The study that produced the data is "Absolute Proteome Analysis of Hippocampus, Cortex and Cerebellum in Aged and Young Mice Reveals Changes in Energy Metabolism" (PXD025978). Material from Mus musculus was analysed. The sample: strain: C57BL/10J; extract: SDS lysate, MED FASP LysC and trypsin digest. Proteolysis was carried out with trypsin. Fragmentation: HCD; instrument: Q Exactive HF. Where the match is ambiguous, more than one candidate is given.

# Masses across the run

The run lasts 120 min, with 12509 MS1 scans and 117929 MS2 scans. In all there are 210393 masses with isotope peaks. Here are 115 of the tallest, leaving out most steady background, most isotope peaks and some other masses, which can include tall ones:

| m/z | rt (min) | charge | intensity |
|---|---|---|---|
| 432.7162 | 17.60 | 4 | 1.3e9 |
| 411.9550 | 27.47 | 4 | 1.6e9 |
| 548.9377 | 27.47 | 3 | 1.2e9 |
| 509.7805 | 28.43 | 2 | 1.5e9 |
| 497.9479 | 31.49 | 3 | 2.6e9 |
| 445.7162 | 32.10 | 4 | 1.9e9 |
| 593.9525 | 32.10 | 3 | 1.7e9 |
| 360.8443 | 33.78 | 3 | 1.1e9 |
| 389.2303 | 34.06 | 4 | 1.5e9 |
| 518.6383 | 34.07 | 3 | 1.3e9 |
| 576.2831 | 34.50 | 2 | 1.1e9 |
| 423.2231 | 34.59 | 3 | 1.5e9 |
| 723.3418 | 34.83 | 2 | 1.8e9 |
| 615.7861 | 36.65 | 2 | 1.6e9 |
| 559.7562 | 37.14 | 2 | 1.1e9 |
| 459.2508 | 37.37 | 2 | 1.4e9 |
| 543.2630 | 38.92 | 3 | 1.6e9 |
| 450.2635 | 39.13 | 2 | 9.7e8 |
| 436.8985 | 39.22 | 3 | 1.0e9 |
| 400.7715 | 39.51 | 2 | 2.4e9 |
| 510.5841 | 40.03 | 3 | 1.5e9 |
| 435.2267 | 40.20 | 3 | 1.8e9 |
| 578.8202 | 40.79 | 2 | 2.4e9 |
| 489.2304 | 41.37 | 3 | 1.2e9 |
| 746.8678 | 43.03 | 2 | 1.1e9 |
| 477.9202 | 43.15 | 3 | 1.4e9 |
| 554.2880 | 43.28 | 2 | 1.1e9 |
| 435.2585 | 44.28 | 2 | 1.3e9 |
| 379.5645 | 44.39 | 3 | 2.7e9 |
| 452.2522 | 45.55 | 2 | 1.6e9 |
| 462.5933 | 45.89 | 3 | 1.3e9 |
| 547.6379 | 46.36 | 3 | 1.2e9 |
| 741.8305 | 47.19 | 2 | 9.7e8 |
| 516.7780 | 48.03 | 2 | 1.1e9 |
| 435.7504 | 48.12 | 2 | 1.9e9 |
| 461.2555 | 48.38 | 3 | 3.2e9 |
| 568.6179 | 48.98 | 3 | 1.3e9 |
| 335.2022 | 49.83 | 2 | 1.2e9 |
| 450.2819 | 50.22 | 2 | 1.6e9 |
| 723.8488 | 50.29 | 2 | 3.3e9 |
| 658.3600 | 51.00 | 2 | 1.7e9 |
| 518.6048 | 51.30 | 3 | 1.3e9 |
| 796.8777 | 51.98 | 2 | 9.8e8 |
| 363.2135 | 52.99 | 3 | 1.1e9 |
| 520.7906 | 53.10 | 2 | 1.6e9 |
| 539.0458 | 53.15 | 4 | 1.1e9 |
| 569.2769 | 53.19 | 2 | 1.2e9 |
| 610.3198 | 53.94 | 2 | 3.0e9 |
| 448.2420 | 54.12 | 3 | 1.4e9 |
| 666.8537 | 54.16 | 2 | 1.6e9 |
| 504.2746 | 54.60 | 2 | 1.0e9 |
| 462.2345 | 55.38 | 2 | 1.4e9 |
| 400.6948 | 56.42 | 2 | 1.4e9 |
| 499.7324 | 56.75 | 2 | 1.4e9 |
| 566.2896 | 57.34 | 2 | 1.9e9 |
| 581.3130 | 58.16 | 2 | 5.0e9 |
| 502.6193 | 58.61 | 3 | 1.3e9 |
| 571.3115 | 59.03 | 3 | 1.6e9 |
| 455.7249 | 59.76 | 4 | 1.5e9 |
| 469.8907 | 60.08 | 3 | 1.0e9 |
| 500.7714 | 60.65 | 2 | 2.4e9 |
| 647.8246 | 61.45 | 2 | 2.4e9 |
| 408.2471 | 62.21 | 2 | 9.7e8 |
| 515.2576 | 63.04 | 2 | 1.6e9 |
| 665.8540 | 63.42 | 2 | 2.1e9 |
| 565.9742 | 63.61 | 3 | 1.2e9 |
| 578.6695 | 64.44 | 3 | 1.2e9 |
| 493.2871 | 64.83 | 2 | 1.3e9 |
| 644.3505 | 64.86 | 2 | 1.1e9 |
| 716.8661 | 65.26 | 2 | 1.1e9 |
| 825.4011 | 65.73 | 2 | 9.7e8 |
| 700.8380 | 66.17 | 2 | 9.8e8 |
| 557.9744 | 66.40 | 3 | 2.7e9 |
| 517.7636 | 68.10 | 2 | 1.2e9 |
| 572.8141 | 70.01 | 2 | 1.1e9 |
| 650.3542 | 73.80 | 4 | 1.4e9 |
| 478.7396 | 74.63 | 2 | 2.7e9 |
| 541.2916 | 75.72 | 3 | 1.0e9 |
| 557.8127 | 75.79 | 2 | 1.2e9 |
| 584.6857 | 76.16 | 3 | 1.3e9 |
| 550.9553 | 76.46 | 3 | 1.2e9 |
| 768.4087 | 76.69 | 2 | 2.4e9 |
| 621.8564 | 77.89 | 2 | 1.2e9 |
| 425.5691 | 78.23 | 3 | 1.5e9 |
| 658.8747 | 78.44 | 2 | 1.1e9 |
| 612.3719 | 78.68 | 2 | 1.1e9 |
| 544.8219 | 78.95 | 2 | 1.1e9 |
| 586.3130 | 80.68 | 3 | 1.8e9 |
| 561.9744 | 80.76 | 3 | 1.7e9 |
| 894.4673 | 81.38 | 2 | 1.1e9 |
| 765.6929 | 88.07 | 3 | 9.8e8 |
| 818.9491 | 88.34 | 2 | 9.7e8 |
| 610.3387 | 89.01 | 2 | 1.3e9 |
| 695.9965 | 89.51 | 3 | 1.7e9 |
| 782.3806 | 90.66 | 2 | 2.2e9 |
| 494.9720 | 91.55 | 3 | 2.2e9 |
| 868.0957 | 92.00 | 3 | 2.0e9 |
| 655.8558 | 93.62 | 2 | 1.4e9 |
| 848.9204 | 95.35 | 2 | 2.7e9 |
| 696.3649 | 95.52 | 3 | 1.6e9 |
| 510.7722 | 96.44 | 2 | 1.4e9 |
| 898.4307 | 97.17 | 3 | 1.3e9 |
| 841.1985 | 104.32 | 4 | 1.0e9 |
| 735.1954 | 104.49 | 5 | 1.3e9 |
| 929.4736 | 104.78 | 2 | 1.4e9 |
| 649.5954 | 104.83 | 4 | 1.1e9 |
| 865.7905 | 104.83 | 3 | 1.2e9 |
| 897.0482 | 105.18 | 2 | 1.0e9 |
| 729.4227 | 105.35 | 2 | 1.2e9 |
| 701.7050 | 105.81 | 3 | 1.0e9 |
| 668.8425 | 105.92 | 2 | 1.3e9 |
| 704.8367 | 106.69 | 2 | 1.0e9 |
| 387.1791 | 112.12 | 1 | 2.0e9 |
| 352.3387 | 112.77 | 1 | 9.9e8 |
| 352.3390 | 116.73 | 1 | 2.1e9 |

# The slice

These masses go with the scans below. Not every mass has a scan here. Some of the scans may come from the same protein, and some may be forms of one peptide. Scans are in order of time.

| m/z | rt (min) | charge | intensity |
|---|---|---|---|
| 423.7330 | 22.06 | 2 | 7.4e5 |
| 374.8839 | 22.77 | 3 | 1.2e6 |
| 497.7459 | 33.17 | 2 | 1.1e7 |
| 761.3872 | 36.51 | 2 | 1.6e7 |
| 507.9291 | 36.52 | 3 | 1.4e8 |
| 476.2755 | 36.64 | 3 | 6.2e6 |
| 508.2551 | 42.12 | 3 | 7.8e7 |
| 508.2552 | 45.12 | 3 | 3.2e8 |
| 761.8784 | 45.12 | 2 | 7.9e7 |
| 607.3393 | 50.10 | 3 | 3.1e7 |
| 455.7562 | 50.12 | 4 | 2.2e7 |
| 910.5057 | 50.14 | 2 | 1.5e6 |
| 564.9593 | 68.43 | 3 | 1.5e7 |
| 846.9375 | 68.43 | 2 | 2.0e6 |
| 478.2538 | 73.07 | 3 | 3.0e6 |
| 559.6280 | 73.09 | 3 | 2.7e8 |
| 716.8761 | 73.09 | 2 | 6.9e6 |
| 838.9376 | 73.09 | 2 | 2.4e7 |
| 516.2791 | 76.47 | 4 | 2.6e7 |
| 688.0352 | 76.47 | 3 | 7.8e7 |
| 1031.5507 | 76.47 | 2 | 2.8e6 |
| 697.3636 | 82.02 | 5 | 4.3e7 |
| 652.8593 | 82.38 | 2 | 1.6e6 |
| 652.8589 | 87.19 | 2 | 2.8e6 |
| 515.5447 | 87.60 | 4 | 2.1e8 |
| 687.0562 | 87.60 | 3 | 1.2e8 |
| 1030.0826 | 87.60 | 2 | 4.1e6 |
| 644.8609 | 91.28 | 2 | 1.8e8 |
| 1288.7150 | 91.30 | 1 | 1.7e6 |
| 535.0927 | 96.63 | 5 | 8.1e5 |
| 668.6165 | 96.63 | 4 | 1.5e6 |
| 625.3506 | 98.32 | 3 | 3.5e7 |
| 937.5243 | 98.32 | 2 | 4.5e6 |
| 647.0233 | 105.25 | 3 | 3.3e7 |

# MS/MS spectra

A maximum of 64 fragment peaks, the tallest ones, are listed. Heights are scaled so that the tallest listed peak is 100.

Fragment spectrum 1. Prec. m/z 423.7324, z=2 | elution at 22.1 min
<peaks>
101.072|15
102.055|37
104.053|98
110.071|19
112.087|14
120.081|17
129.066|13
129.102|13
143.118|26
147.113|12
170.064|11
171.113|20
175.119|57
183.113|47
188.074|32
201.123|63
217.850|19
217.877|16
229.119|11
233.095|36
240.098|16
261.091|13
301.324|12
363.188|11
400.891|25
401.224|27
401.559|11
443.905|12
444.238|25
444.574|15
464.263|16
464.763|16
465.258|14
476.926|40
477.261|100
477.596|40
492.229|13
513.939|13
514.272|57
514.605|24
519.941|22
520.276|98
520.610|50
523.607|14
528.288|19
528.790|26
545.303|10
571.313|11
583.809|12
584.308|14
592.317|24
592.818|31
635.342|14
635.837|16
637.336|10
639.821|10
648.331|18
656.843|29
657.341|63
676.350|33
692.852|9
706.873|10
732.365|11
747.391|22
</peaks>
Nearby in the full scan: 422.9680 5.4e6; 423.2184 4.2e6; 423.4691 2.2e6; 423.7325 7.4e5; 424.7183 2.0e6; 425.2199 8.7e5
Fragment ions:
102.055	Imm-E
129.102	y1-H2O+
143.118	a2+
147.113	y1+
171.113	b2+
363.188	y3+
492.229	y4+
676.350	y6+
747.391	y7+
Proposed sequence: VAAIETDK
How sure: fair, 75%
Competing matches: n/a

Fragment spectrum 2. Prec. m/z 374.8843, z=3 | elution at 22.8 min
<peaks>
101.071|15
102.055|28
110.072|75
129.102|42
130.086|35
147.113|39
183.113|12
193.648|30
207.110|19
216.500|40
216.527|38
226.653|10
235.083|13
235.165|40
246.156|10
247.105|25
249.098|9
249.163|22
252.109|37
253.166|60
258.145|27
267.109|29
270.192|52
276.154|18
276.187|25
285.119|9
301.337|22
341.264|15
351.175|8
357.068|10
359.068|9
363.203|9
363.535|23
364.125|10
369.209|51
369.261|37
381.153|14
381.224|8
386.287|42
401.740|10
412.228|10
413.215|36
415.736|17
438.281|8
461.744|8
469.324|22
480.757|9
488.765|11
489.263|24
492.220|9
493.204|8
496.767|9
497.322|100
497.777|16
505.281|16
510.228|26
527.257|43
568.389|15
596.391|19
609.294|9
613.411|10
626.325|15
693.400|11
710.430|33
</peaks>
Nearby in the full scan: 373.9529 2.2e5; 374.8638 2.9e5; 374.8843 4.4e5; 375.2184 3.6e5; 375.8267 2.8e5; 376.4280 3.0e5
Fragment ions:
101.071	Imm-Q
102.055	Imm-E
110.072	Imm-H
129.102	y1-H2O+
130.086	y1-NH3+
147.113	y1+
207.110	y3++
249.098	int. HE-H2O
249.163	b4++
252.109	int. NH
253.166	b2-NH3+
258.145	y2-H2O+
267.109	int. HE
270.192	b2+
276.154	y2+
341.264	a3+
351.175	int. VNH
369.209	prec-NH3+++
369.261	b3+
381.153	int. NHE
413.215	y3+
415.736	b7-NH3++
469.324	a4+
488.765	b8++
496.767	y8-NH3++
497.322	b4+
505.281	y8++
510.228	y4-NH3+
527.257	y4+
568.389	a5+
596.391	b5+
609.294	y5-NH3+
626.325	y5+
693.400	b6-NH3+
710.430	b6+
Proposed sequence: LRVQVNHEK
How sure: firm, 99%
Competing matches: n/a

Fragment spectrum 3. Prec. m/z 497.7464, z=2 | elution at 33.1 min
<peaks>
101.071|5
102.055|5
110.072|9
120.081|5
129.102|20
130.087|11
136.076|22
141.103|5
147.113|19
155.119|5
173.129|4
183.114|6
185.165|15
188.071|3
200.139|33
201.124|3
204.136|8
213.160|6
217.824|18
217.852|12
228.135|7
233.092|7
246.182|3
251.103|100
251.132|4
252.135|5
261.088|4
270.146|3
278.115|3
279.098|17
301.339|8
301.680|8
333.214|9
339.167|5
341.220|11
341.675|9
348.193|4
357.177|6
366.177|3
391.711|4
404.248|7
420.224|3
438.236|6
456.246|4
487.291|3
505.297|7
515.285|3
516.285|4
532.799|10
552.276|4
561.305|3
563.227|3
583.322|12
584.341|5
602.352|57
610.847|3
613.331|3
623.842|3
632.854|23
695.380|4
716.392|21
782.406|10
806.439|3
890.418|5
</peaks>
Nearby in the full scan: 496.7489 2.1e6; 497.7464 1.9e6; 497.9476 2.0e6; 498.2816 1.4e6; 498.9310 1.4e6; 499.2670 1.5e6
Fragment ions:
129.102	y1-H2O+
130.087	y1-NH3+
136.076	Imm-Y
147.113	y1+
246.182	y2+
251.103	a2+
252.135	int. PTA-H2O
261.088	b2-H2O+
270.146	int. PTA
278.115	int. YN
279.098	b2+
301.680	y6++
333.214	y3+
357.177	int. PTAS
404.248	y4+
456.246	int. PTASV
487.291	y5-H2O+
505.297	y5+
584.341	y6-H2O+
602.352	y6+
716.392	y7+
Proposed sequence: DYNPTASVK
How sure: firm, 99%
Competing matches: n/a

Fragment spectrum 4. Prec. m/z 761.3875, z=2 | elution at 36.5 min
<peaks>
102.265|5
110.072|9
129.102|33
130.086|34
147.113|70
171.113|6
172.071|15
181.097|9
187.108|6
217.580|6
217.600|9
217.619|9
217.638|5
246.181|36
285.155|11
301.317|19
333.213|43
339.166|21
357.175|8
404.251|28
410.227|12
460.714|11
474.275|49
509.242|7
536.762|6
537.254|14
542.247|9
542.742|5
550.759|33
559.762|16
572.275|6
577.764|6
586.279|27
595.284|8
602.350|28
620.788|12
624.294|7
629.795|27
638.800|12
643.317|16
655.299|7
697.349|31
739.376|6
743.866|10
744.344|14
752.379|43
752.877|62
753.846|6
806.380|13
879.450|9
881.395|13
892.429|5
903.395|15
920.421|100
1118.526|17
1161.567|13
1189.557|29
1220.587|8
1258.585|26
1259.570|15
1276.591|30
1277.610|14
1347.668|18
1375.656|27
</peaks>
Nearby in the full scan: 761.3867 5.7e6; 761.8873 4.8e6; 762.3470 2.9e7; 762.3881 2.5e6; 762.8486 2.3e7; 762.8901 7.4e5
Against scan 3, the neutral mass is about 527.28 Da heavier. The peaks in common include that scan's y1+, y2+, y3+, y4+ and y6+. Moved by the same mass: scan 3's b2+ to 806.380 (b7+ here).
Fragment ions:
129.102	y1-H2O+
130.086	y1-NH3+
147.113	y1+
171.113	int. GL
172.071	b2+
187.108	int. SV
246.181	y2+
285.155	b3+
333.213	y3+
357.175	int. PTAS
404.251	y4+
460.714	b8++
509.242	b9++
550.759	b10-H2O++
559.762	b10++
586.279	b11-H2O++
595.284	b11++
602.350	y6+
629.795	b12-H2O++
638.800	b12++
643.317	b6+
752.379	prec-H2O++
752.877	prec-NH3++
806.380	b7+
879.450	y8+
892.429	a8+
903.395	b8-NH3+
920.421	b8+
1118.526	b10+
1161.567	a11+
1189.557	b11+
1220.587	y11-NH3+
1258.585	b12-H2O+
1259.570	b12-NH3+
1276.591	b12+
1347.668	a13+
1375.656	b13+
Proposed sequence: NGLSRDYNPTASVK
How sure: firm, 99%
Competing matches: n/a

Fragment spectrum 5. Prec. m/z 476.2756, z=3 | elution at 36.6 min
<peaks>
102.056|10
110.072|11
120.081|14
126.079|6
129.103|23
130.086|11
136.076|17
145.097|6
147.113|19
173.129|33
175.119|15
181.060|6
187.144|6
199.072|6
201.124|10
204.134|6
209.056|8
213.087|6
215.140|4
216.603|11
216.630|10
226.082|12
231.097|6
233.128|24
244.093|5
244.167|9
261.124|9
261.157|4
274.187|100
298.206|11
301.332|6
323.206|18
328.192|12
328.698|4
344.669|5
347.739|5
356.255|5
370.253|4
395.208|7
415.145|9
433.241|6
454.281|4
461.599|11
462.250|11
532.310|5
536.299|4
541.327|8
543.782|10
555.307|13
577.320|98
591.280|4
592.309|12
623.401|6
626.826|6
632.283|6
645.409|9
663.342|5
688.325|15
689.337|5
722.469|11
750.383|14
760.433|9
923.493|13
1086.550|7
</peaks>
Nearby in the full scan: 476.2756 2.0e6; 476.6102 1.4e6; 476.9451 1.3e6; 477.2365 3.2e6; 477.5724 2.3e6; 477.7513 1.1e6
Fragment ions:
175.119	y1+
187.144	a2+
215.140	b2+
274.187	y2+
344.669	y6++
370.253	b6++
415.145	int. PDSD
577.320	b10++
591.280	y5+
623.401	b5-NH3+
688.325	y6+
722.469	b6-NH3+
Proposed sequence: TLRRLVPDSDVR
How sure: good, 90%
Competing matches: n/a

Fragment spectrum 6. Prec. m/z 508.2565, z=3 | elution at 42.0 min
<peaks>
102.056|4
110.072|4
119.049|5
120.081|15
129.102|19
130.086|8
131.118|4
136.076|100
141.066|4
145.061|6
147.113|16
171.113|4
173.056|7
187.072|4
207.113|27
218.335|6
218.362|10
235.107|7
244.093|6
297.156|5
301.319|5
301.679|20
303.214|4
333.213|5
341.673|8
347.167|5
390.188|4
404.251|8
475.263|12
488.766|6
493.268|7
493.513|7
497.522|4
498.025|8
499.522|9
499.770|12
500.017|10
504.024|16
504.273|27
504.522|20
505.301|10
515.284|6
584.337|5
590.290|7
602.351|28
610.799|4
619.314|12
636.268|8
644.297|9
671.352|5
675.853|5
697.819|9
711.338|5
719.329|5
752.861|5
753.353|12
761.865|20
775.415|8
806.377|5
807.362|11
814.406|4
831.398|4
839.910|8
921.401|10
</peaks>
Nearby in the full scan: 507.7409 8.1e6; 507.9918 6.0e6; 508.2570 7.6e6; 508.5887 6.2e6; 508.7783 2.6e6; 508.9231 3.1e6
Against scan 4, this peptide measures about 0.99 Da heavier. Recurring here: scan 4's y1+, y3+, y4+ and y6+. Moved by the same mass: scan 4's b2+ to 173.056, b6+ to 644.297, b7+ to 807.362, b8+ to 921.401.
Fragment ions:
129.102	y1-H2O+
130.086	y1-NH3+
136.076	Imm-Y
145.061	a2+
147.113	y1+
173.056	b2+
301.679	y6++
333.213	y3+
404.251	y4+
505.301	y5+
584.337	y6-H2O+
602.351	y6+
610.799	y11-NH3++
619.314	y11++
644.297	b6+
675.853	y12++
807.362	b7+
921.401	b8+
Proposed sequence: N(deam)GLSRDYNPTASVK
How sure: firm, 98%
Competing matches: n/a

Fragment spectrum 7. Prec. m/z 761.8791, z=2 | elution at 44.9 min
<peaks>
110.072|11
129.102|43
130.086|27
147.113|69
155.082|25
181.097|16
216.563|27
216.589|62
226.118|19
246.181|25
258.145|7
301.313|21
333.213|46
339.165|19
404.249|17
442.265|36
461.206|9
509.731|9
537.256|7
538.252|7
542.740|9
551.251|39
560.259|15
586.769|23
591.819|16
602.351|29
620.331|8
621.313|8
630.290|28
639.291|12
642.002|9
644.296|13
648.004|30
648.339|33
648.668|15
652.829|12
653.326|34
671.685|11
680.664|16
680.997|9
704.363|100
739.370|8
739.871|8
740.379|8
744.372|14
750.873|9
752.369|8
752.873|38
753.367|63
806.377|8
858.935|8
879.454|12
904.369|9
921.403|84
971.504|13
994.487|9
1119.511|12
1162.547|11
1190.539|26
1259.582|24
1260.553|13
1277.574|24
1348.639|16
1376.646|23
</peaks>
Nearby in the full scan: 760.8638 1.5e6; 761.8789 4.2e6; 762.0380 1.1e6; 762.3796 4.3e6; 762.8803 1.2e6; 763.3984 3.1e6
Same neutral mass as scan 6, in a different charge state, but 3 min later. Shared peaks include that scan's b6+, b8+, y1+, y3+, y4+ and y6+.
Fragment ions:
129.102	y1-H2O+
130.086	y1-NH3+
147.113	y1+
246.181	y2+
258.145	a3+
333.213	y3+
404.249	y4+
461.206	b8++
509.731	b9++
551.251	b10-H2O++
560.259	b10++
586.769	b11-H2O++
602.351	y6+
630.290	b12-H2O++
639.291	b12++
644.296	b6+
704.363	y13++
752.873	prec-H2O++
753.367	prec-NH3++
879.454	y8+
904.369	b8-NH3+
921.403	b8+
994.487	y9+
1119.511	b10+
1162.547	a11+
1190.539	b11+
1260.553	b12-NH3+
1277.574	b12+
1348.639	a13+
1376.646	b13+
Proposed sequence: N(deam)GLSRDYNPTASVK
How sure: firm, 99%
Competing matches: n/a

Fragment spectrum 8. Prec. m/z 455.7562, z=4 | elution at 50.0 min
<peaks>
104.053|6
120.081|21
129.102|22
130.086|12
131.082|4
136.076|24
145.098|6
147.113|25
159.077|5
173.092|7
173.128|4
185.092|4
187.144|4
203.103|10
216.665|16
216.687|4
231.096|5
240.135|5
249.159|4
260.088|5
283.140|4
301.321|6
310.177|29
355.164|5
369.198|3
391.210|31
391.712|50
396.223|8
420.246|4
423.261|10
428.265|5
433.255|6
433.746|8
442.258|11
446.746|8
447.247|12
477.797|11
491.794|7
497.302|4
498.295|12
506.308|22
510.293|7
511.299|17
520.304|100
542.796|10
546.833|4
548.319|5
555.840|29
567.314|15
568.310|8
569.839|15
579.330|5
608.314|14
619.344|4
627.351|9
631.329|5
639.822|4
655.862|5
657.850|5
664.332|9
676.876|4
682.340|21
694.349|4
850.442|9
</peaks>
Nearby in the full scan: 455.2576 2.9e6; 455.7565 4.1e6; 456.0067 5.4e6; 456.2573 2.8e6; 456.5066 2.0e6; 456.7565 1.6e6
Fragment ions:
129.102	y1-H2O+
130.086	y1-NH3+
131.082	a2+
136.076	Imm-Y
147.113	y1+
159.077	b2+
185.092	int. TT-H2O
203.103	int. TT
260.088	int. DGS
310.177	y2+
391.210	y7++
423.261	y3+
433.255	b8-H2O++
433.746	b8-NH3++
442.258	b8++
491.794	b9++
510.293	y4+
511.299	b10-H2O++
520.304	b10++
567.314	y5+
569.839	b11++
627.351	b12++
655.862	b13++
664.332	y6-H2O+
682.340	y6+
Proposed sequence: GTPRLRTTVGVDGSLYK
How sure: firm, 99%
Competing matches: n/a

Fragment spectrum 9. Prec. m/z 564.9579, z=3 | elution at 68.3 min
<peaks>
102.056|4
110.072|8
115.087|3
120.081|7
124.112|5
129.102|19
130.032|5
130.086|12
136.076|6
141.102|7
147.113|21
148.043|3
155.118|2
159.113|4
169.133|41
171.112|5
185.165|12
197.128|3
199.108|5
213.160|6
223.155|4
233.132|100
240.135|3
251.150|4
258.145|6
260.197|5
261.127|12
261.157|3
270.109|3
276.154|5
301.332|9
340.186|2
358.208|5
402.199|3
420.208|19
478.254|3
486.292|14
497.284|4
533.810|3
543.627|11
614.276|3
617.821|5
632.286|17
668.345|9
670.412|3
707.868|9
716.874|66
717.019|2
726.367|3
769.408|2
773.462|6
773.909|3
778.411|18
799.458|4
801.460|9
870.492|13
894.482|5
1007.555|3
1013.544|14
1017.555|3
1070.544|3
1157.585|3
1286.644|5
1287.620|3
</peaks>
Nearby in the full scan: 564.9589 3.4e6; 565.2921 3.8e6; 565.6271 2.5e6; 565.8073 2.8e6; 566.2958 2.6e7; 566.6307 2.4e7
Fragment ions:
102.056	Imm-E
120.081	Imm-F
129.102	y1-H2O+
130.086	y1-NH3+
147.113	y1+
171.112	int. PT-CO
197.128	b2-CH4SO+
199.108	int. PT
233.132	a2+
258.145	y2-H2O+
261.127	b2+
270.109	int. PDG
276.154	y2+
402.199	y4-H2O+
420.208	y4+
478.254	y13+++
543.627	prec-CH4SO+++
614.276	y6-H2O+
617.821	y11++
632.286	y6+
668.345	y12++
707.868	y13-H2O++
716.874	y13++
1070.544	y10-NH3+
Proposed sequence: M(ox)LPTFVRSIPDGSEK
How sure: firm, 99%
Competing matches: n/a
Further peaks fit a co-eluting peptide: VLSVDTALSIQAHPNK, 3+, precursor 564.98. Ions: b2+ 213.160, y2+ 261.157, y3+ 358.208, b8+ 799.458, y8+ 894.482, y9+ 1007.555

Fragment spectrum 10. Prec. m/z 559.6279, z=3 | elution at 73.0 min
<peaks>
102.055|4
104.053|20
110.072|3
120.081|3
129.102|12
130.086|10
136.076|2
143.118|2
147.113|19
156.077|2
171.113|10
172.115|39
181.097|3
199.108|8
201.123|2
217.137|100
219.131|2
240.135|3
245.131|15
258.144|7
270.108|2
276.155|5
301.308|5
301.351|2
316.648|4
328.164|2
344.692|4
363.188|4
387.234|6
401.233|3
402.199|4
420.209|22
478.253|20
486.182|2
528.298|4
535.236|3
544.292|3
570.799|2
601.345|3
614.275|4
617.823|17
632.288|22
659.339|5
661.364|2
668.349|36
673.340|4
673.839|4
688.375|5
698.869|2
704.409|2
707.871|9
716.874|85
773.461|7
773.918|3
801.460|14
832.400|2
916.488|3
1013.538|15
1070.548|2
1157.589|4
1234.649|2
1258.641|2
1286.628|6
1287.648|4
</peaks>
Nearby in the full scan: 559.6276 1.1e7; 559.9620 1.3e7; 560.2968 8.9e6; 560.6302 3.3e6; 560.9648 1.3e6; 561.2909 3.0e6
Relative to scan 9, this peptide measures about 15.99 Da lighter. Recurring here: scan 9's y1+, y2+, y4+, y6+, y11++, y12++, y13++ and y13+++. Moved by the same mass: that scan's b2+ to 245.131.
Fragment ions:
102.055	Imm-E
104.053	Imm-M
120.081	Imm-F
129.102	y1-H2O+
130.086	y1-NH3+
147.113	y1+
171.113	int. PT-CO
181.097	int. PT-H2O
199.108	int. PT
201.123	int. SI
217.137	a2+
245.131	b2+
258.144	y2-H2O+
270.108	int. PDG
276.155	y2+
316.648	y6++
363.188	y3+
402.199	y4-H2O+
420.209	y4+
478.253	y13+++
486.182	int. PDGSE
535.236	y5+
544.292	y10++
601.345	int. PTFVR
614.275	y6-H2O+
617.823	y11++
632.288	y6+
659.339	y12-H2O++
668.349	y12++
688.375	int. PTFVRS
707.871	y13-H2O++
716.874	y13++
832.400	y8+
1070.548	y10-NH3+
1234.649	y11+
Proposed sequence: MLPTFVRSIPDGSEK
How sure: firm, 99%
Competing matches: n/a

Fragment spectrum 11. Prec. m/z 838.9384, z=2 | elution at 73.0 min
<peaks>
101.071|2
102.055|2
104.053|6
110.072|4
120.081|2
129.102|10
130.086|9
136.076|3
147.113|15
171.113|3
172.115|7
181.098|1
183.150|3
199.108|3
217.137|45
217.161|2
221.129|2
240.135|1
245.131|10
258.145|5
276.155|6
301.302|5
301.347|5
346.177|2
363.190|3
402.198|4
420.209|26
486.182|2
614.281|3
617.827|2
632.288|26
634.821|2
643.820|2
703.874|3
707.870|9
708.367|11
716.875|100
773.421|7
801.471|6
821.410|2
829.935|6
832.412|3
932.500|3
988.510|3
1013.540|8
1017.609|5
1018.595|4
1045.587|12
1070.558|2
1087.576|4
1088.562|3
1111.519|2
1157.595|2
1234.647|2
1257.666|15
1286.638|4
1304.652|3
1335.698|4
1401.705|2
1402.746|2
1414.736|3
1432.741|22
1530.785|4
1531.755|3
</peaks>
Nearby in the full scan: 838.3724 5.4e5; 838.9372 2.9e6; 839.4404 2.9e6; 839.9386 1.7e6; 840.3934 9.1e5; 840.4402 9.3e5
The same neutral mass as scan 10, at another charge and at about the same time. The peaks in common include that scan's y2+, y3+, y4+, y6+, y8+, y11+, y11++ and y13++.
Fragment ions:
102.055	Imm-E
104.053	Imm-M
120.081	Imm-F
129.102	y1-H2O+
130.086	y1-NH3+
147.113	y1+
171.113	int. PT-CO
181.098	int. PT-H2O
199.108	int. PT
217.137	a2+
245.131	b2+
258.145	y2-H2O+
276.155	y2+
346.177	int. PTF
363.190	y3+
402.198	y4-H2O+
420.209	y4+
486.182	int. PDGSE
614.281	y6-H2O+
617.827	y11++
632.288	y6+
707.870	y13-H2O++
708.367	y13-NH3++
716.875	y13++
773.421	y14++
829.935	prec-H2O++
832.412	y8+
932.500	b8+
988.510	y9+
1045.587	b9+
1070.558	y10-NH3+
1087.576	y10+
1234.647	y11+
1257.666	b11+
1335.698	y12+
1401.705	b13+
1414.736	y13-H2O+
1432.741	y13+
1530.785	b14+
Proposed sequence: MLPTFVRSIPDGSEK
How sure: firm, 99%
Competing matches: n/a

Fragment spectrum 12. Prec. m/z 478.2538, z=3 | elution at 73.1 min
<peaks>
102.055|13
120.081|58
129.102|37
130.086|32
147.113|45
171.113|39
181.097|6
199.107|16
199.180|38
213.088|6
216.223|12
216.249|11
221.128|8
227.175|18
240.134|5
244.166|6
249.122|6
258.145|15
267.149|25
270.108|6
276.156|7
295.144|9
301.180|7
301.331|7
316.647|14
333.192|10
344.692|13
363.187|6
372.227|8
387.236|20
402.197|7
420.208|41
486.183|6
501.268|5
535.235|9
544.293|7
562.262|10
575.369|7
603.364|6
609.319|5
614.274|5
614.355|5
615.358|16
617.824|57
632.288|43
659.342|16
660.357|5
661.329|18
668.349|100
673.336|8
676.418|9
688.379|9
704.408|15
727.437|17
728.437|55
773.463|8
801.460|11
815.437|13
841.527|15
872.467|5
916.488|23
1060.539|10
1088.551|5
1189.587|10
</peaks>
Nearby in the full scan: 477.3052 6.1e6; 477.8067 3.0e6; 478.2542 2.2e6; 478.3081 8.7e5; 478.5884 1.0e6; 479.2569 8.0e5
Compared with scan 10, this peptide measures about 244.12 Da lighter. The two peak together, so the shorter may have broken off the longer in the ion source. Recurring here: that scan's y3+, y4+, y5+, y6+, y6++, y10++, y11++ and y12++.
Fragment ions:
102.055	Imm-E
120.081	Imm-F
129.102	y1-H2O+
130.086	y1-NH3+
147.113	y1+
171.113	a2+
181.097	b2-H2O+
199.107	b2+
213.088	int. PD
221.128	int. TF-CO
249.122	int. TF
258.145	y2-H2O+
270.108	int. PDG
276.156	y2+
316.647	y6++
344.692	b6++
363.187	y3+
402.197	y4-H2O+
420.208	y4+
486.183	int. PDGSE
535.235	y5+
544.293	y10++
614.274	y6-H2O+
617.824	y11++
632.288	y6+
659.342	y12-H2O++
668.349	y12++
688.379	b6+
773.463	a7+
801.460	b7+
Proposed sequence: PTFVRSIPDGSEK
How sure: firm, 99%
Competing matches: n/a

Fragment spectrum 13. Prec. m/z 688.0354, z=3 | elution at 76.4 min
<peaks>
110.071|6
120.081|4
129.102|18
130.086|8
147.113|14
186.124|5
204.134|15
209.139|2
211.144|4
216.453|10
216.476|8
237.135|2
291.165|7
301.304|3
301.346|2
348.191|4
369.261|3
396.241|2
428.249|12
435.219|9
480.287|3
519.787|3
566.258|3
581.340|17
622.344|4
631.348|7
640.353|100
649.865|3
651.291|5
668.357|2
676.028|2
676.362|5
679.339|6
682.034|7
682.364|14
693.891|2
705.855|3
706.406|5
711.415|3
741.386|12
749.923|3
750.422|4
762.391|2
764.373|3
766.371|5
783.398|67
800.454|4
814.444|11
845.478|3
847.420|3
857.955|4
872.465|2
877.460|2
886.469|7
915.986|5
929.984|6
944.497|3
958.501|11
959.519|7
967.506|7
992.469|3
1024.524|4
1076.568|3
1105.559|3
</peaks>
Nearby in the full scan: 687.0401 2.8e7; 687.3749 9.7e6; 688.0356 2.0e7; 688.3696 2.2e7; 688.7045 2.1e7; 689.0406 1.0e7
Fragment ions:
120.081	Imm-F
129.102	y1-H2O+
130.086	y1-NH3+
147.113	y1+
186.124	y2-H2O+
204.134	y2+
291.165	y3+
348.191	y4+
369.261	b3+
435.219	y5+
519.787	b9++
581.340	b5+
631.348	y12-H2O++
640.353	y12++
649.865	b11++
651.291	y7+
682.034	prec-H2O+++
682.364	prec-NH3+++
706.406	b12++
741.386	y14++
749.923	b13++
750.422	b13++ iso1
764.373	y8+
766.371	b7-NH3+
783.398	b7+
814.444	b14++
847.420	y16++
857.955	b15++
877.460	y9+
886.469	b16++
929.984	b17++
944.497	y18-H2O++
958.501	b18++
1024.524	y10+
Proposed sequence: RLVPDSDVRFLLSESGSGK
How sure: firm, 99%
Competing matches: n/a
Further peaks fit a co-eluting peptide: LEGHELPSELPAHLLPPSK, 3+, precursor 688.71. Ions: y4+ 428.249, b5+ 566.258, b6+ 679.339, b9+ 992.469

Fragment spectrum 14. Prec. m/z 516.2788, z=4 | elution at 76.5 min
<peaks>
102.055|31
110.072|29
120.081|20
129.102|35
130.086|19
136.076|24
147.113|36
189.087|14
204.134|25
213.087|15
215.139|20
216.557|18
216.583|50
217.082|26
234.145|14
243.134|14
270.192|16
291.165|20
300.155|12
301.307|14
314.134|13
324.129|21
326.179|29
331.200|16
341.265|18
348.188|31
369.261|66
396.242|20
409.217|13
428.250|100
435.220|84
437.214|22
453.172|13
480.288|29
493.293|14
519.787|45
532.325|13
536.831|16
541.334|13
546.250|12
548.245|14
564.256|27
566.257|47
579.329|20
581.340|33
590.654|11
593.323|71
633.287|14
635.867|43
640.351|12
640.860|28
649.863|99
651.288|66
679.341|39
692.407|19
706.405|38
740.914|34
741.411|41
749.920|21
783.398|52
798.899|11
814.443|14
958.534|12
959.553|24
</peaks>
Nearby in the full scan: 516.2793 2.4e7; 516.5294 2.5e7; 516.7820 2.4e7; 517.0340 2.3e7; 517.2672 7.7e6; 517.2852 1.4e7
The same neutral mass as scan 13, in a different charge state and at about the same time. The peaks in common include that scan's b14++, y1+, y2+, y3+, y4+, y5+, y7+ and y12++.
Fragment ions:
102.055	Imm-E
120.081	Imm-F
129.102	y1-H2O+
130.086	y1-NH3+
147.113	y1+
189.087	int. SE-CO
204.134	y2+
213.087	int. PD
217.082	int. SE
270.192	b2+
291.165	y3+
326.179	b6-NH3++
341.265	a3+
348.188	y4+
369.261	b3+
435.220	y5+
519.787	b9++
546.250	y6-H2O+
564.256	y6+
581.340	b5+
593.323	b10++
633.287	y7-H2O+
640.351	y12++
640.860	b11-H2O++
649.863	b11++
651.288	y7+
706.405	b12++
740.914	b13-H2O++
741.411	b13-NH3++
749.920	b13++
783.398	b7+
798.899	y15++
814.443	b14++
Proposed sequence: RLVPDSDVRFLLSESGSGK
How sure: firm, 99%
Competing matches: n/a
Further peaks fit a co-eluting peptide: LEGHELPADLPPHLIPPSK, 4+, precursor 515.78. Ions: y2+ 234.145, b2+ 243.134, b3+ 300.155, y3+ 331.200, y4+ 428.250, b4+ 437.214, y5+ 541.334, b5+ 566.257, b6+ 679.341

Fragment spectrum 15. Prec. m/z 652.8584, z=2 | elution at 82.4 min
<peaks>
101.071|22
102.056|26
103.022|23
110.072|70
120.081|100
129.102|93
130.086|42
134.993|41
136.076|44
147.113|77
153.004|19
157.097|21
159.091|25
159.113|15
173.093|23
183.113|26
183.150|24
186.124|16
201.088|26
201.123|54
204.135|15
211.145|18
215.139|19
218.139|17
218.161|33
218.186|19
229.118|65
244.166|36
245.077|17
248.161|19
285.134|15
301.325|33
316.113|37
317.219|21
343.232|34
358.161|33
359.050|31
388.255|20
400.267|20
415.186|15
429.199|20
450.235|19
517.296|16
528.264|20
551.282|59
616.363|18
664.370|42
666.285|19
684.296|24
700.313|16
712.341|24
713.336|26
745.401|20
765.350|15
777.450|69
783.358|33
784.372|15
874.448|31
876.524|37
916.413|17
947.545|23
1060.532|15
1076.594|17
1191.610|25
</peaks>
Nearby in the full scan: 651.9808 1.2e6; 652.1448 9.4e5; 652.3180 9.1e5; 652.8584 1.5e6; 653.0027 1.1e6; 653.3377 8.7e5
Fragment ions:
102.056	Imm-E
129.102	y1-H2O+
130.086	y1-NH3+
147.113	y1+
159.091	Imm-W
201.123	a2+
229.118	b2+
248.161	y2+
316.113	int. DEA
358.161	b3+
429.199	b4+
450.235	y3+
528.264	b5+
551.282	y4+
664.370	y5+
777.450	y6+
876.524	y7+
947.545	y8+
1076.594	y9+
1191.610	y10+
Proposed sequence: IDEAVLITW(ox)TK
How sure: good, 90%
Competing matches: n/a

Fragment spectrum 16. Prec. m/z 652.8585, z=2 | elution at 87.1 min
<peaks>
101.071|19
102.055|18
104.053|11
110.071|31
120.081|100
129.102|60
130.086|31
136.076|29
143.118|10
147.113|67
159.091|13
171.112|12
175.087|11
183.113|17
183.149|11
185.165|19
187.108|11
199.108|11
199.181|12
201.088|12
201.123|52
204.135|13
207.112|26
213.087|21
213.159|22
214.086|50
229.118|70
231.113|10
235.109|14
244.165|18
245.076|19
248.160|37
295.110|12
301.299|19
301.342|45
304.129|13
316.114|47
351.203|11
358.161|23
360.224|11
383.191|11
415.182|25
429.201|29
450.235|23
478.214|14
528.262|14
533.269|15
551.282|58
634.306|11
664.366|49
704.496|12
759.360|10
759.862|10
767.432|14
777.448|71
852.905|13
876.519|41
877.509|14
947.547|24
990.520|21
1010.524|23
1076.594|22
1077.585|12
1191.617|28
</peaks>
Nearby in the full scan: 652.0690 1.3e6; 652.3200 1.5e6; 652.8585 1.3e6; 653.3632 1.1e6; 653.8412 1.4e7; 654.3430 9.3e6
The same precursor as scan 15, but 5 min later. Shared peaks include that scan's y3+, y4+, y5+, y6+, y7+, y8+, y9+ and y10+.
Fragment ions:
102.055	Imm-E
129.102	y1-H2O+
130.086	y1-NH3+
143.118	int. AV-CO
147.113	y1+
159.091	Imm-W
171.112	int. AV
185.165	int. VL-CO
201.088	int. EA
201.123	a2+
213.159	int. VL
229.118	b2+
245.076	int. DE
248.160	y2+
304.129	int. TW(ox)
316.114	int. DEA
358.161	b3+
415.182	int. DEAV
429.201	b4+
450.235	y3+
528.262	b5+
533.269	y4-H2O+
551.282	y4+
664.366	y5+
777.448	y6+
876.519	y7+
947.547	y8+
1076.594	y9+
1191.617	y10+
Proposed sequence: IDEAVLITW(ox)TK
How sure: good, 90%
Competing matches: n/a

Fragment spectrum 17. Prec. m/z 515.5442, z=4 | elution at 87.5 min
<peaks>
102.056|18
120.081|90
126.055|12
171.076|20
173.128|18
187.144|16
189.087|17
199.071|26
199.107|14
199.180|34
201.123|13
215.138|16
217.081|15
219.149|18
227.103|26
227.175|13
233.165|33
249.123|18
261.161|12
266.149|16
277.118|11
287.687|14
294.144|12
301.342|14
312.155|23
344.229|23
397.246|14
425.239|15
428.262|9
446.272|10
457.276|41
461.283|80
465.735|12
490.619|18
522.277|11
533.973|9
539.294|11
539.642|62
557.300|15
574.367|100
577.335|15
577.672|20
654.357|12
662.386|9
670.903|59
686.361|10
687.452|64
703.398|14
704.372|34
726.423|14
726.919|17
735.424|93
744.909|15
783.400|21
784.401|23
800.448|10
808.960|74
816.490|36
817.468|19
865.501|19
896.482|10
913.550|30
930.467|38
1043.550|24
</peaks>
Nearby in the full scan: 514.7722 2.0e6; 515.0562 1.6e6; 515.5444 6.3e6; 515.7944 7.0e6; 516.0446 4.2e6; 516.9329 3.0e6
Fragment ions:
102.056	a1+
120.081	Imm-F
173.128	int. SL-CO
187.144	int. IT-CO
189.087	a2+
199.071	b2-H2O+
199.107	int. TP
199.180	int. LL-CO
201.123	int. SL
215.138	int. IT
217.081	b2+
227.103	int. PE
227.175	int. LL
233.165	int. LF-CO
249.123	int. FE-CO
261.161	int. LF
277.118	int. FE
287.687	y5++
312.155	b3-H2O+
344.229	y6++
425.239	b4-H2O+
428.262	int. GRIT
457.276	y8++
461.283	y4+
490.619	y13+++
539.642	y14+++
574.367	y5+
577.335	y15+++
577.672	y15+++ iso1
662.386	y12-NH3++
670.903	y12++
687.452	y6+
726.423	y13-H2O++
726.919	y13-NH3++
735.424	y13++
800.448	y14-NH3++
808.960	y14++
816.490	y7+
865.501	y15++
913.550	y8+
Proposed sequence: ESLLFEGRITPELLTRGK
How sure: firm, 99%
Competing matches: n/a

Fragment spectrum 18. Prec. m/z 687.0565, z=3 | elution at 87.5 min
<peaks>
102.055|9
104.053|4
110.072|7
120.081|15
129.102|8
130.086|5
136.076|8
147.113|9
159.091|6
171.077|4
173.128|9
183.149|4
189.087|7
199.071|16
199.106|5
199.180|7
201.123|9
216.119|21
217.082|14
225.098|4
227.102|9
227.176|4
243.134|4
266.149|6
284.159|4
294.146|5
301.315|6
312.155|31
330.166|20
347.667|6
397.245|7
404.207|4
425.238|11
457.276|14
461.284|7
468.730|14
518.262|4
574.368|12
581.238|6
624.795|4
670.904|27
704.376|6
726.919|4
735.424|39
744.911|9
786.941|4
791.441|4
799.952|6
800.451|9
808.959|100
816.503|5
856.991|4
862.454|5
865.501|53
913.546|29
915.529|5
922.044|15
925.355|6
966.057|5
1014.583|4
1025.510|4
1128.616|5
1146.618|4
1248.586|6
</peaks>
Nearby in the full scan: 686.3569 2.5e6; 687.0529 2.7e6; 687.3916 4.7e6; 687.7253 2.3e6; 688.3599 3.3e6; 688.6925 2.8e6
Same neutral mass as scan 17, at another charge and at about the same time. The peaks in common include scan 17's y4+, y5+, y8+, y8++, y12++, y13++, y14++ and y15++.
Fragment ions:
102.055	a1+
120.081	Imm-F
129.102	y1-H2O+
130.086	y1-NH3+
147.113	y1+
173.128	int. SL-CO
189.087	a2+
199.071	b2-H2O+
199.106	int. TP
199.180	int. LL-CO
201.123	int. SL
217.082	b2+
227.102	int. PE
227.176	int. LL
243.134	int. EL
312.155	b3-H2O+
330.166	b3+
425.238	b4-H2O+
457.276	y8++
461.284	y4+
574.368	y5+
670.904	y12++
726.919	y13-NH3++
735.424	y13++
799.952	b14++
800.451	y14-NH3++
808.959	y14++
856.991	y15-NH3++
865.501	y15++
913.546	y8+
922.044	y16++
1014.583	y9+
1128.616	b10-H2O+
1146.618	b10+
Proposed sequence: ESLLFEGRITPELLTRGK
How sure: firm, 99%
Competing matches: n/a

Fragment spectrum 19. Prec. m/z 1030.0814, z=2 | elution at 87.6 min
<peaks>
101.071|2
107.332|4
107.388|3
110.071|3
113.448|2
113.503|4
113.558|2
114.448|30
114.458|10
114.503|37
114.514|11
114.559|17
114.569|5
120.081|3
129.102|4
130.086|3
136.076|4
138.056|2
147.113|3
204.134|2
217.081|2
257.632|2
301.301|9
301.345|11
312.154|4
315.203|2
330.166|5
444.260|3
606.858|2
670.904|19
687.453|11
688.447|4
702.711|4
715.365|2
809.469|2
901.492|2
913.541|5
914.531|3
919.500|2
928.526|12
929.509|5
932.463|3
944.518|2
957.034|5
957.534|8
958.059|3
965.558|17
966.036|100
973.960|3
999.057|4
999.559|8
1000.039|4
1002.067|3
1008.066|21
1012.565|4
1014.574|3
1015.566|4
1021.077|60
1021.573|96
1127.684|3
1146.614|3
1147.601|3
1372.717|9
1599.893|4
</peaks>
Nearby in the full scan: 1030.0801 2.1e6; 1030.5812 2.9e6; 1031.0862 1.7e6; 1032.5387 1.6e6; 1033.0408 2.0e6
Same neutral mass as scan 17, in a different charge state and at about the same time. The peaks in common include scan 17's b2+, y6+, y8+ and y12++.
Fragment ions:
120.081	Imm-F
129.102	y1-H2O+
130.086	y1-NH3+
147.113	y1+
204.134	y2+
217.081	b2+
312.154	b3-H2O+
330.166	b3+
444.260	y4-NH3+
670.904	y12++
687.453	y6+
913.541	y8+
919.500	b16-H2O++
928.526	b16++
957.034	b17++
957.534	b17++ iso1
965.558	y17++
1014.574	y9+
1021.077	prec-H2O++
1021.573	prec-NH3++
1127.684	y10+
1146.614	b10+
1372.717	b12+
1599.893	y14-NH3+
Proposed sequence: ESLLFEGRITPELLTRGK
How sure: firm, 99%
Competing matches: n/a

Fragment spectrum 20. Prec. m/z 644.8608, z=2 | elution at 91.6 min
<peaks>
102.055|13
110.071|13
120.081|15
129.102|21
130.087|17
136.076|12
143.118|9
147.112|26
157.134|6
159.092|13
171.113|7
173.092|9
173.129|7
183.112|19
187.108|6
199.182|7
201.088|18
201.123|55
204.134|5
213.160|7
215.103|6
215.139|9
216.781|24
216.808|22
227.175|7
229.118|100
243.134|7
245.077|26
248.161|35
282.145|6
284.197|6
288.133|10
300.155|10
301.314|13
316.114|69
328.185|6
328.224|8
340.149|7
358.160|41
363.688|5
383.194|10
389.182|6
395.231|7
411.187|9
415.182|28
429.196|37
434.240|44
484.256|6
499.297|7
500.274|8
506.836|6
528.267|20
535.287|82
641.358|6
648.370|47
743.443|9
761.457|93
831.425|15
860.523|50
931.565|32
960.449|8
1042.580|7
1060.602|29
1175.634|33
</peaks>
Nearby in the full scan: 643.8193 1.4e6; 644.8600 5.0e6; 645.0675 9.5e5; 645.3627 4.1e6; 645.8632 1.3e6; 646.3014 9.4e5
Relative to scan 15, the neutral mass is about 16.00 Da lighter. Shared peaks include that scan's b2+, b3+, b4+, b5+, y1+ and y2+. Shifted by that mass: scan 15's y3+ to 434.240, y4+ to 535.287, y5+ to 648.370, y6+ to 761.457, y7+ to 860.523.
Fragment ions:
102.055	Imm-E
129.102	y1-H2O+
130.087	y1-NH3+
143.118	int. AV-CO
147.112	y1+
159.092	Imm-W
171.113	int. AV
173.092	int. EA-CO
199.182	int. LI-CO
201.088	int. EA
201.123	a2+
213.160	int. VL
215.139	int. IT
227.175	int. LI
229.118	b2+
245.077	int. DE
248.161	y2+
282.145	int. EAV-H2O
284.197	int. AVL
288.133	int. TW
300.155	int. EAV
316.114	int. DEA
328.224	int. LIT
340.149	b3-H2O+
358.160	b3+
389.182	int. TWT
411.187	b4-H2O+
415.182	int. DEAV
429.196	b4+
434.240	y3+
500.274	a5+
528.267	b5+
535.287	y4+
641.358	b6+
648.370	y5+
743.443	y6-H2O+
761.457	y6+
860.523	y7+
931.565	y8+
1042.580	y9-H2O+
1060.602	y9+
1175.634	y10+
Proposed sequence: IDEAVLITWTK
How sure: firm, 99%
Competing matches: n/a

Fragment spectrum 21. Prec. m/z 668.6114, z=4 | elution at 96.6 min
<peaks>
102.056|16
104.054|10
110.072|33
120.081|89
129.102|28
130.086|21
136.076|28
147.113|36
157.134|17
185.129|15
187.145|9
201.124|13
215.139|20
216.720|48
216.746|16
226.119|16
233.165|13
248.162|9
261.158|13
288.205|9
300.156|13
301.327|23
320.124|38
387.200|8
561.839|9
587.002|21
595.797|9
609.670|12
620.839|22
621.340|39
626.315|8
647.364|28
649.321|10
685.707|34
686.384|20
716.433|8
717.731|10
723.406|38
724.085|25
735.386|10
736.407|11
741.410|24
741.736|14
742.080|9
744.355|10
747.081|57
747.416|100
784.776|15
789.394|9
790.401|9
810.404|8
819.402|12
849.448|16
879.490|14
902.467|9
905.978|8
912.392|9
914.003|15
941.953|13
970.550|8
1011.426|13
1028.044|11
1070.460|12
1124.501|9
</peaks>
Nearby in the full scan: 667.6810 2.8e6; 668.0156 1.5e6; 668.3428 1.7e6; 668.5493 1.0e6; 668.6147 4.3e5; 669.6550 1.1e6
Fragment ions:
102.056	Imm-E
110.072	Imm-H
120.081	Imm-F
129.102	y1-H2O+
130.086	y1-NH3+
147.113	y1+
300.156	int. ALD
320.124	b3+
609.670	y16+++
647.364	y17+++
685.707	y18+++
723.406	y19+++
747.081	y20+++
747.416	y20+++ iso1
784.776	y21+++
902.467	b9+
914.003	y16++
970.550	y17++
Proposed sequence: GDFIALDLGGSSFRILRVQVNHEK
How sure: good, 90%
Competing matches: n/a
Further peaks fit a co-eluting peptide: YTERDASGMLYNLASAIK, 3+, precursor 668.33. Ions: y7+ 716.433, y8+ 879.490, b9+ 1011.426, b10+ 1124.501

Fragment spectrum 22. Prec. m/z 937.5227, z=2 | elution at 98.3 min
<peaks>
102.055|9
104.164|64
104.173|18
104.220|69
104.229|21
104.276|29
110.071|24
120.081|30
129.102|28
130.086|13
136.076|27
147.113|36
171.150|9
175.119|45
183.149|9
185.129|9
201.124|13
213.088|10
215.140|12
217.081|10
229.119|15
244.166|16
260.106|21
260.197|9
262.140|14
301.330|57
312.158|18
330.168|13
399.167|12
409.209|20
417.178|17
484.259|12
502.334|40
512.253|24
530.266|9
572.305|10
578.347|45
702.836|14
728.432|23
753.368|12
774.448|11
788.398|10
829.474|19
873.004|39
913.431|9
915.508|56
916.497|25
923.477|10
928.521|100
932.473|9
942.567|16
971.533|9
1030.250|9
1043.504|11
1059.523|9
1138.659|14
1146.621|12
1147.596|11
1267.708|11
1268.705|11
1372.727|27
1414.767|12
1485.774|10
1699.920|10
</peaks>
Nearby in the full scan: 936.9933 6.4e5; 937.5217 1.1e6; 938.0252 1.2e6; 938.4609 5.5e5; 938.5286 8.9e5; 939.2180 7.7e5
Compared with scan 18, the neutral mass is about 185.12 Da lighter. Shared peaks include scan 18's b2+, b3+ and b10+. Moved by the same mass, divided by the ion's charge: scan 18's y8+ to 728.432 (y6+ here), y9+ to 829.474 (y7+ here), y12++ to 578.347 (y10++ here).
Fragment ions:
102.055	a1+
120.081	Imm-F
175.119	y1+
217.081	b2+
312.158	b3-H2O+
330.168	b3+
502.334	y4+
572.305	b5-H2O+
578.347	y10++
728.432	y6+
829.474	y7+
873.004	y15++
928.521	prec-H2O++
932.473	b8+
942.567	y8+
1138.659	y10-NH3+
1146.621	b10+
1267.708	y11-NH3+
1268.705	y11-NH3+ iso1
1372.727	b12+
1414.767	y12-NH3+
1485.774	b13+
1699.920	b15+
Proposed sequence: ESLLFEGRITPELLTR
How sure: firm, 99%
Competing matches: n/a

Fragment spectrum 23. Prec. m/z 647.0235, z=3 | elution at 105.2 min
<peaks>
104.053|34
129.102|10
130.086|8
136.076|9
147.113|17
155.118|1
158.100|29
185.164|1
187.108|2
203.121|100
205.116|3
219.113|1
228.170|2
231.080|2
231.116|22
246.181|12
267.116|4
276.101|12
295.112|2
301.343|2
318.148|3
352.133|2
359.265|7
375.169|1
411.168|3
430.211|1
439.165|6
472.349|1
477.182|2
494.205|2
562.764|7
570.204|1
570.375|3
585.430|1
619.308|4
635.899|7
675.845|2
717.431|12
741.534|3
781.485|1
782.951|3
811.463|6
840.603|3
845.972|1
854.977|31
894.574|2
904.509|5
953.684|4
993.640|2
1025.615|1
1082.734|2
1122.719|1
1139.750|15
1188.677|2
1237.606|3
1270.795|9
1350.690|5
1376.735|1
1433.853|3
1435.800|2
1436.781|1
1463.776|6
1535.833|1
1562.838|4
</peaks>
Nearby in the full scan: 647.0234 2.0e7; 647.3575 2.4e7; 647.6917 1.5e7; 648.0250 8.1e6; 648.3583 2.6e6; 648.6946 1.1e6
Fragment ions:
104.053	Imm-M
129.102	y1-H2O+
130.086	y1-NH3+
136.076	Imm-Y
147.113	y1+
187.108	int. VS
203.121	a2+
228.170	y2-H2O+
231.116	b2+
246.181	y2+
267.116	int. MY-CO
276.101	int. SGM
295.112	int. MY
318.148	b3+
352.133	int. GMY
359.265	y3+
375.169	b4+
439.165	int. SGMY
472.349	y4+
570.375	y10++
585.430	y5+
635.899	y11++
717.431	y12++
741.534	y6+
782.951	y13++
811.463	y14++
840.603	y7+
845.972	y15-H2O++
854.977	y15++
904.509	y16++
953.684	y8+
1082.734	y9+
1122.719	y10-NH3+
1139.750	y10+
1270.795	y11+
1433.853	y12+
Proposed sequence: MVSGMYMGELVRLILVK
How sure: firm, 99%
Competing matches: n/a

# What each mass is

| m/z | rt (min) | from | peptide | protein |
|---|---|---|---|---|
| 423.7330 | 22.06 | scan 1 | VAAIETDK (uncertain) | Hk1, if the peptide is right |
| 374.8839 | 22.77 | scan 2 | LRVQVNHEK | Hk1 |
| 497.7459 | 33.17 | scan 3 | DYNPTASVK | Hk1 |
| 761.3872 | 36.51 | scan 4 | NGLSRDYNPTASVK | Hk1 |
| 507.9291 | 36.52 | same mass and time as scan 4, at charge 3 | NGLSRDYNPTASVK | Hk1 |
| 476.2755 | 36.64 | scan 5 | TLRRLVPDSDVR | Hk1 |
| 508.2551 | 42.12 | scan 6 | N(deam)GLSRDYNPTASVK | Hk1 |
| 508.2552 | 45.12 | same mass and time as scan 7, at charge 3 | N(deam)GLSRDYNPTASVK | Hk1 |
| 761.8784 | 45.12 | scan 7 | N(deam)GLSRDYNPTASVK | Hk1 |
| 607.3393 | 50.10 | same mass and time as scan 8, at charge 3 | GTPRLRTTVGVDGSLYK | Hk1 |
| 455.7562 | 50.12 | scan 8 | GTPRLRTTVGVDGSLYK | Hk1 |
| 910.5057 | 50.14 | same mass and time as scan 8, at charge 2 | GTPRLRTTVGVDGSLYK | Hk1 |
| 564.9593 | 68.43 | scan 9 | M(ox)LPTFVRSIPDGSEK | Hk1 |
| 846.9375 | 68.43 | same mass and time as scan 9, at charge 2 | M(ox)LPTFVRSIPDGSEK | Hk1 |
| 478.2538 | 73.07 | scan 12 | PTFVRSIPDGSEK | Hk1 |
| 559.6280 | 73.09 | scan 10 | MLPTFVRSIPDGSEK | Hk1 |
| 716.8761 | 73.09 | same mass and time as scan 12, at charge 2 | PTFVRSIPDGSEK | Hk1 |
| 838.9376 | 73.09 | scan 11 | MLPTFVRSIPDGSEK | Hk1 |
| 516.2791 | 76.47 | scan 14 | RLVPDSDVRFLLSESGSGK | Hk1 |
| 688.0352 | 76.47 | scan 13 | RLVPDSDVRFLLSESGSGK | Hk1 |
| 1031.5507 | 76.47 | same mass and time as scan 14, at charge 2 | RLVPDSDVRFLLSESGSGK | Hk1 |
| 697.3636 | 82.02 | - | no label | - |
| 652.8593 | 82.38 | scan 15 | IDEAVLITW(ox)TK | Hk1 |
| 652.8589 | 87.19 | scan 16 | IDEAVLITW(ox)TK | Hk1 |
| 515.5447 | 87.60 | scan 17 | ESLLFEGRITPELLTRGK | Hk1 |
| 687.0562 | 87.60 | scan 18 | ESLLFEGRITPELLTRGK | Hk1 |
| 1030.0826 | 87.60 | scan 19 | ESLLFEGRITPELLTRGK | Hk1 |
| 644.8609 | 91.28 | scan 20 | IDEAVLITWTK | Hk1 |
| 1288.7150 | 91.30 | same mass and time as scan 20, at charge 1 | IDEAVLITWTK | Hk1 |
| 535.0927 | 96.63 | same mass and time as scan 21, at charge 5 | GDFIALDLGGSSFRILRVQVNHEK | Hk1 |
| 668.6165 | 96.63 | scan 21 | GDFIALDLGGSSFRILRVQVNHEK | Hk1 |
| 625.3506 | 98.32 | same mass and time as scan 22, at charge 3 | ESLLFEGRITPELLTR | Hk1 |
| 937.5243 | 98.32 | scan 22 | ESLLFEGRITPELLTR | Hk1 |
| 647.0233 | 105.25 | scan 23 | MVSGMYMGELVRLILVK | Hk1 |

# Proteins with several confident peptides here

- Scans 2, 3, 4, 5, 6, 7, 8, 9, 10, 11, 12, 13, 14, 15, 16, 17, 18, 19, 20, 21, 22 and 23: 13 peptides of Hexokinase-1 (Hk1, P17710). These scans cover residues 105-157, 219-229, 352-368, 372-389, 458-474 and 486-507 of its 974 residues. Scan 1 may belong here too.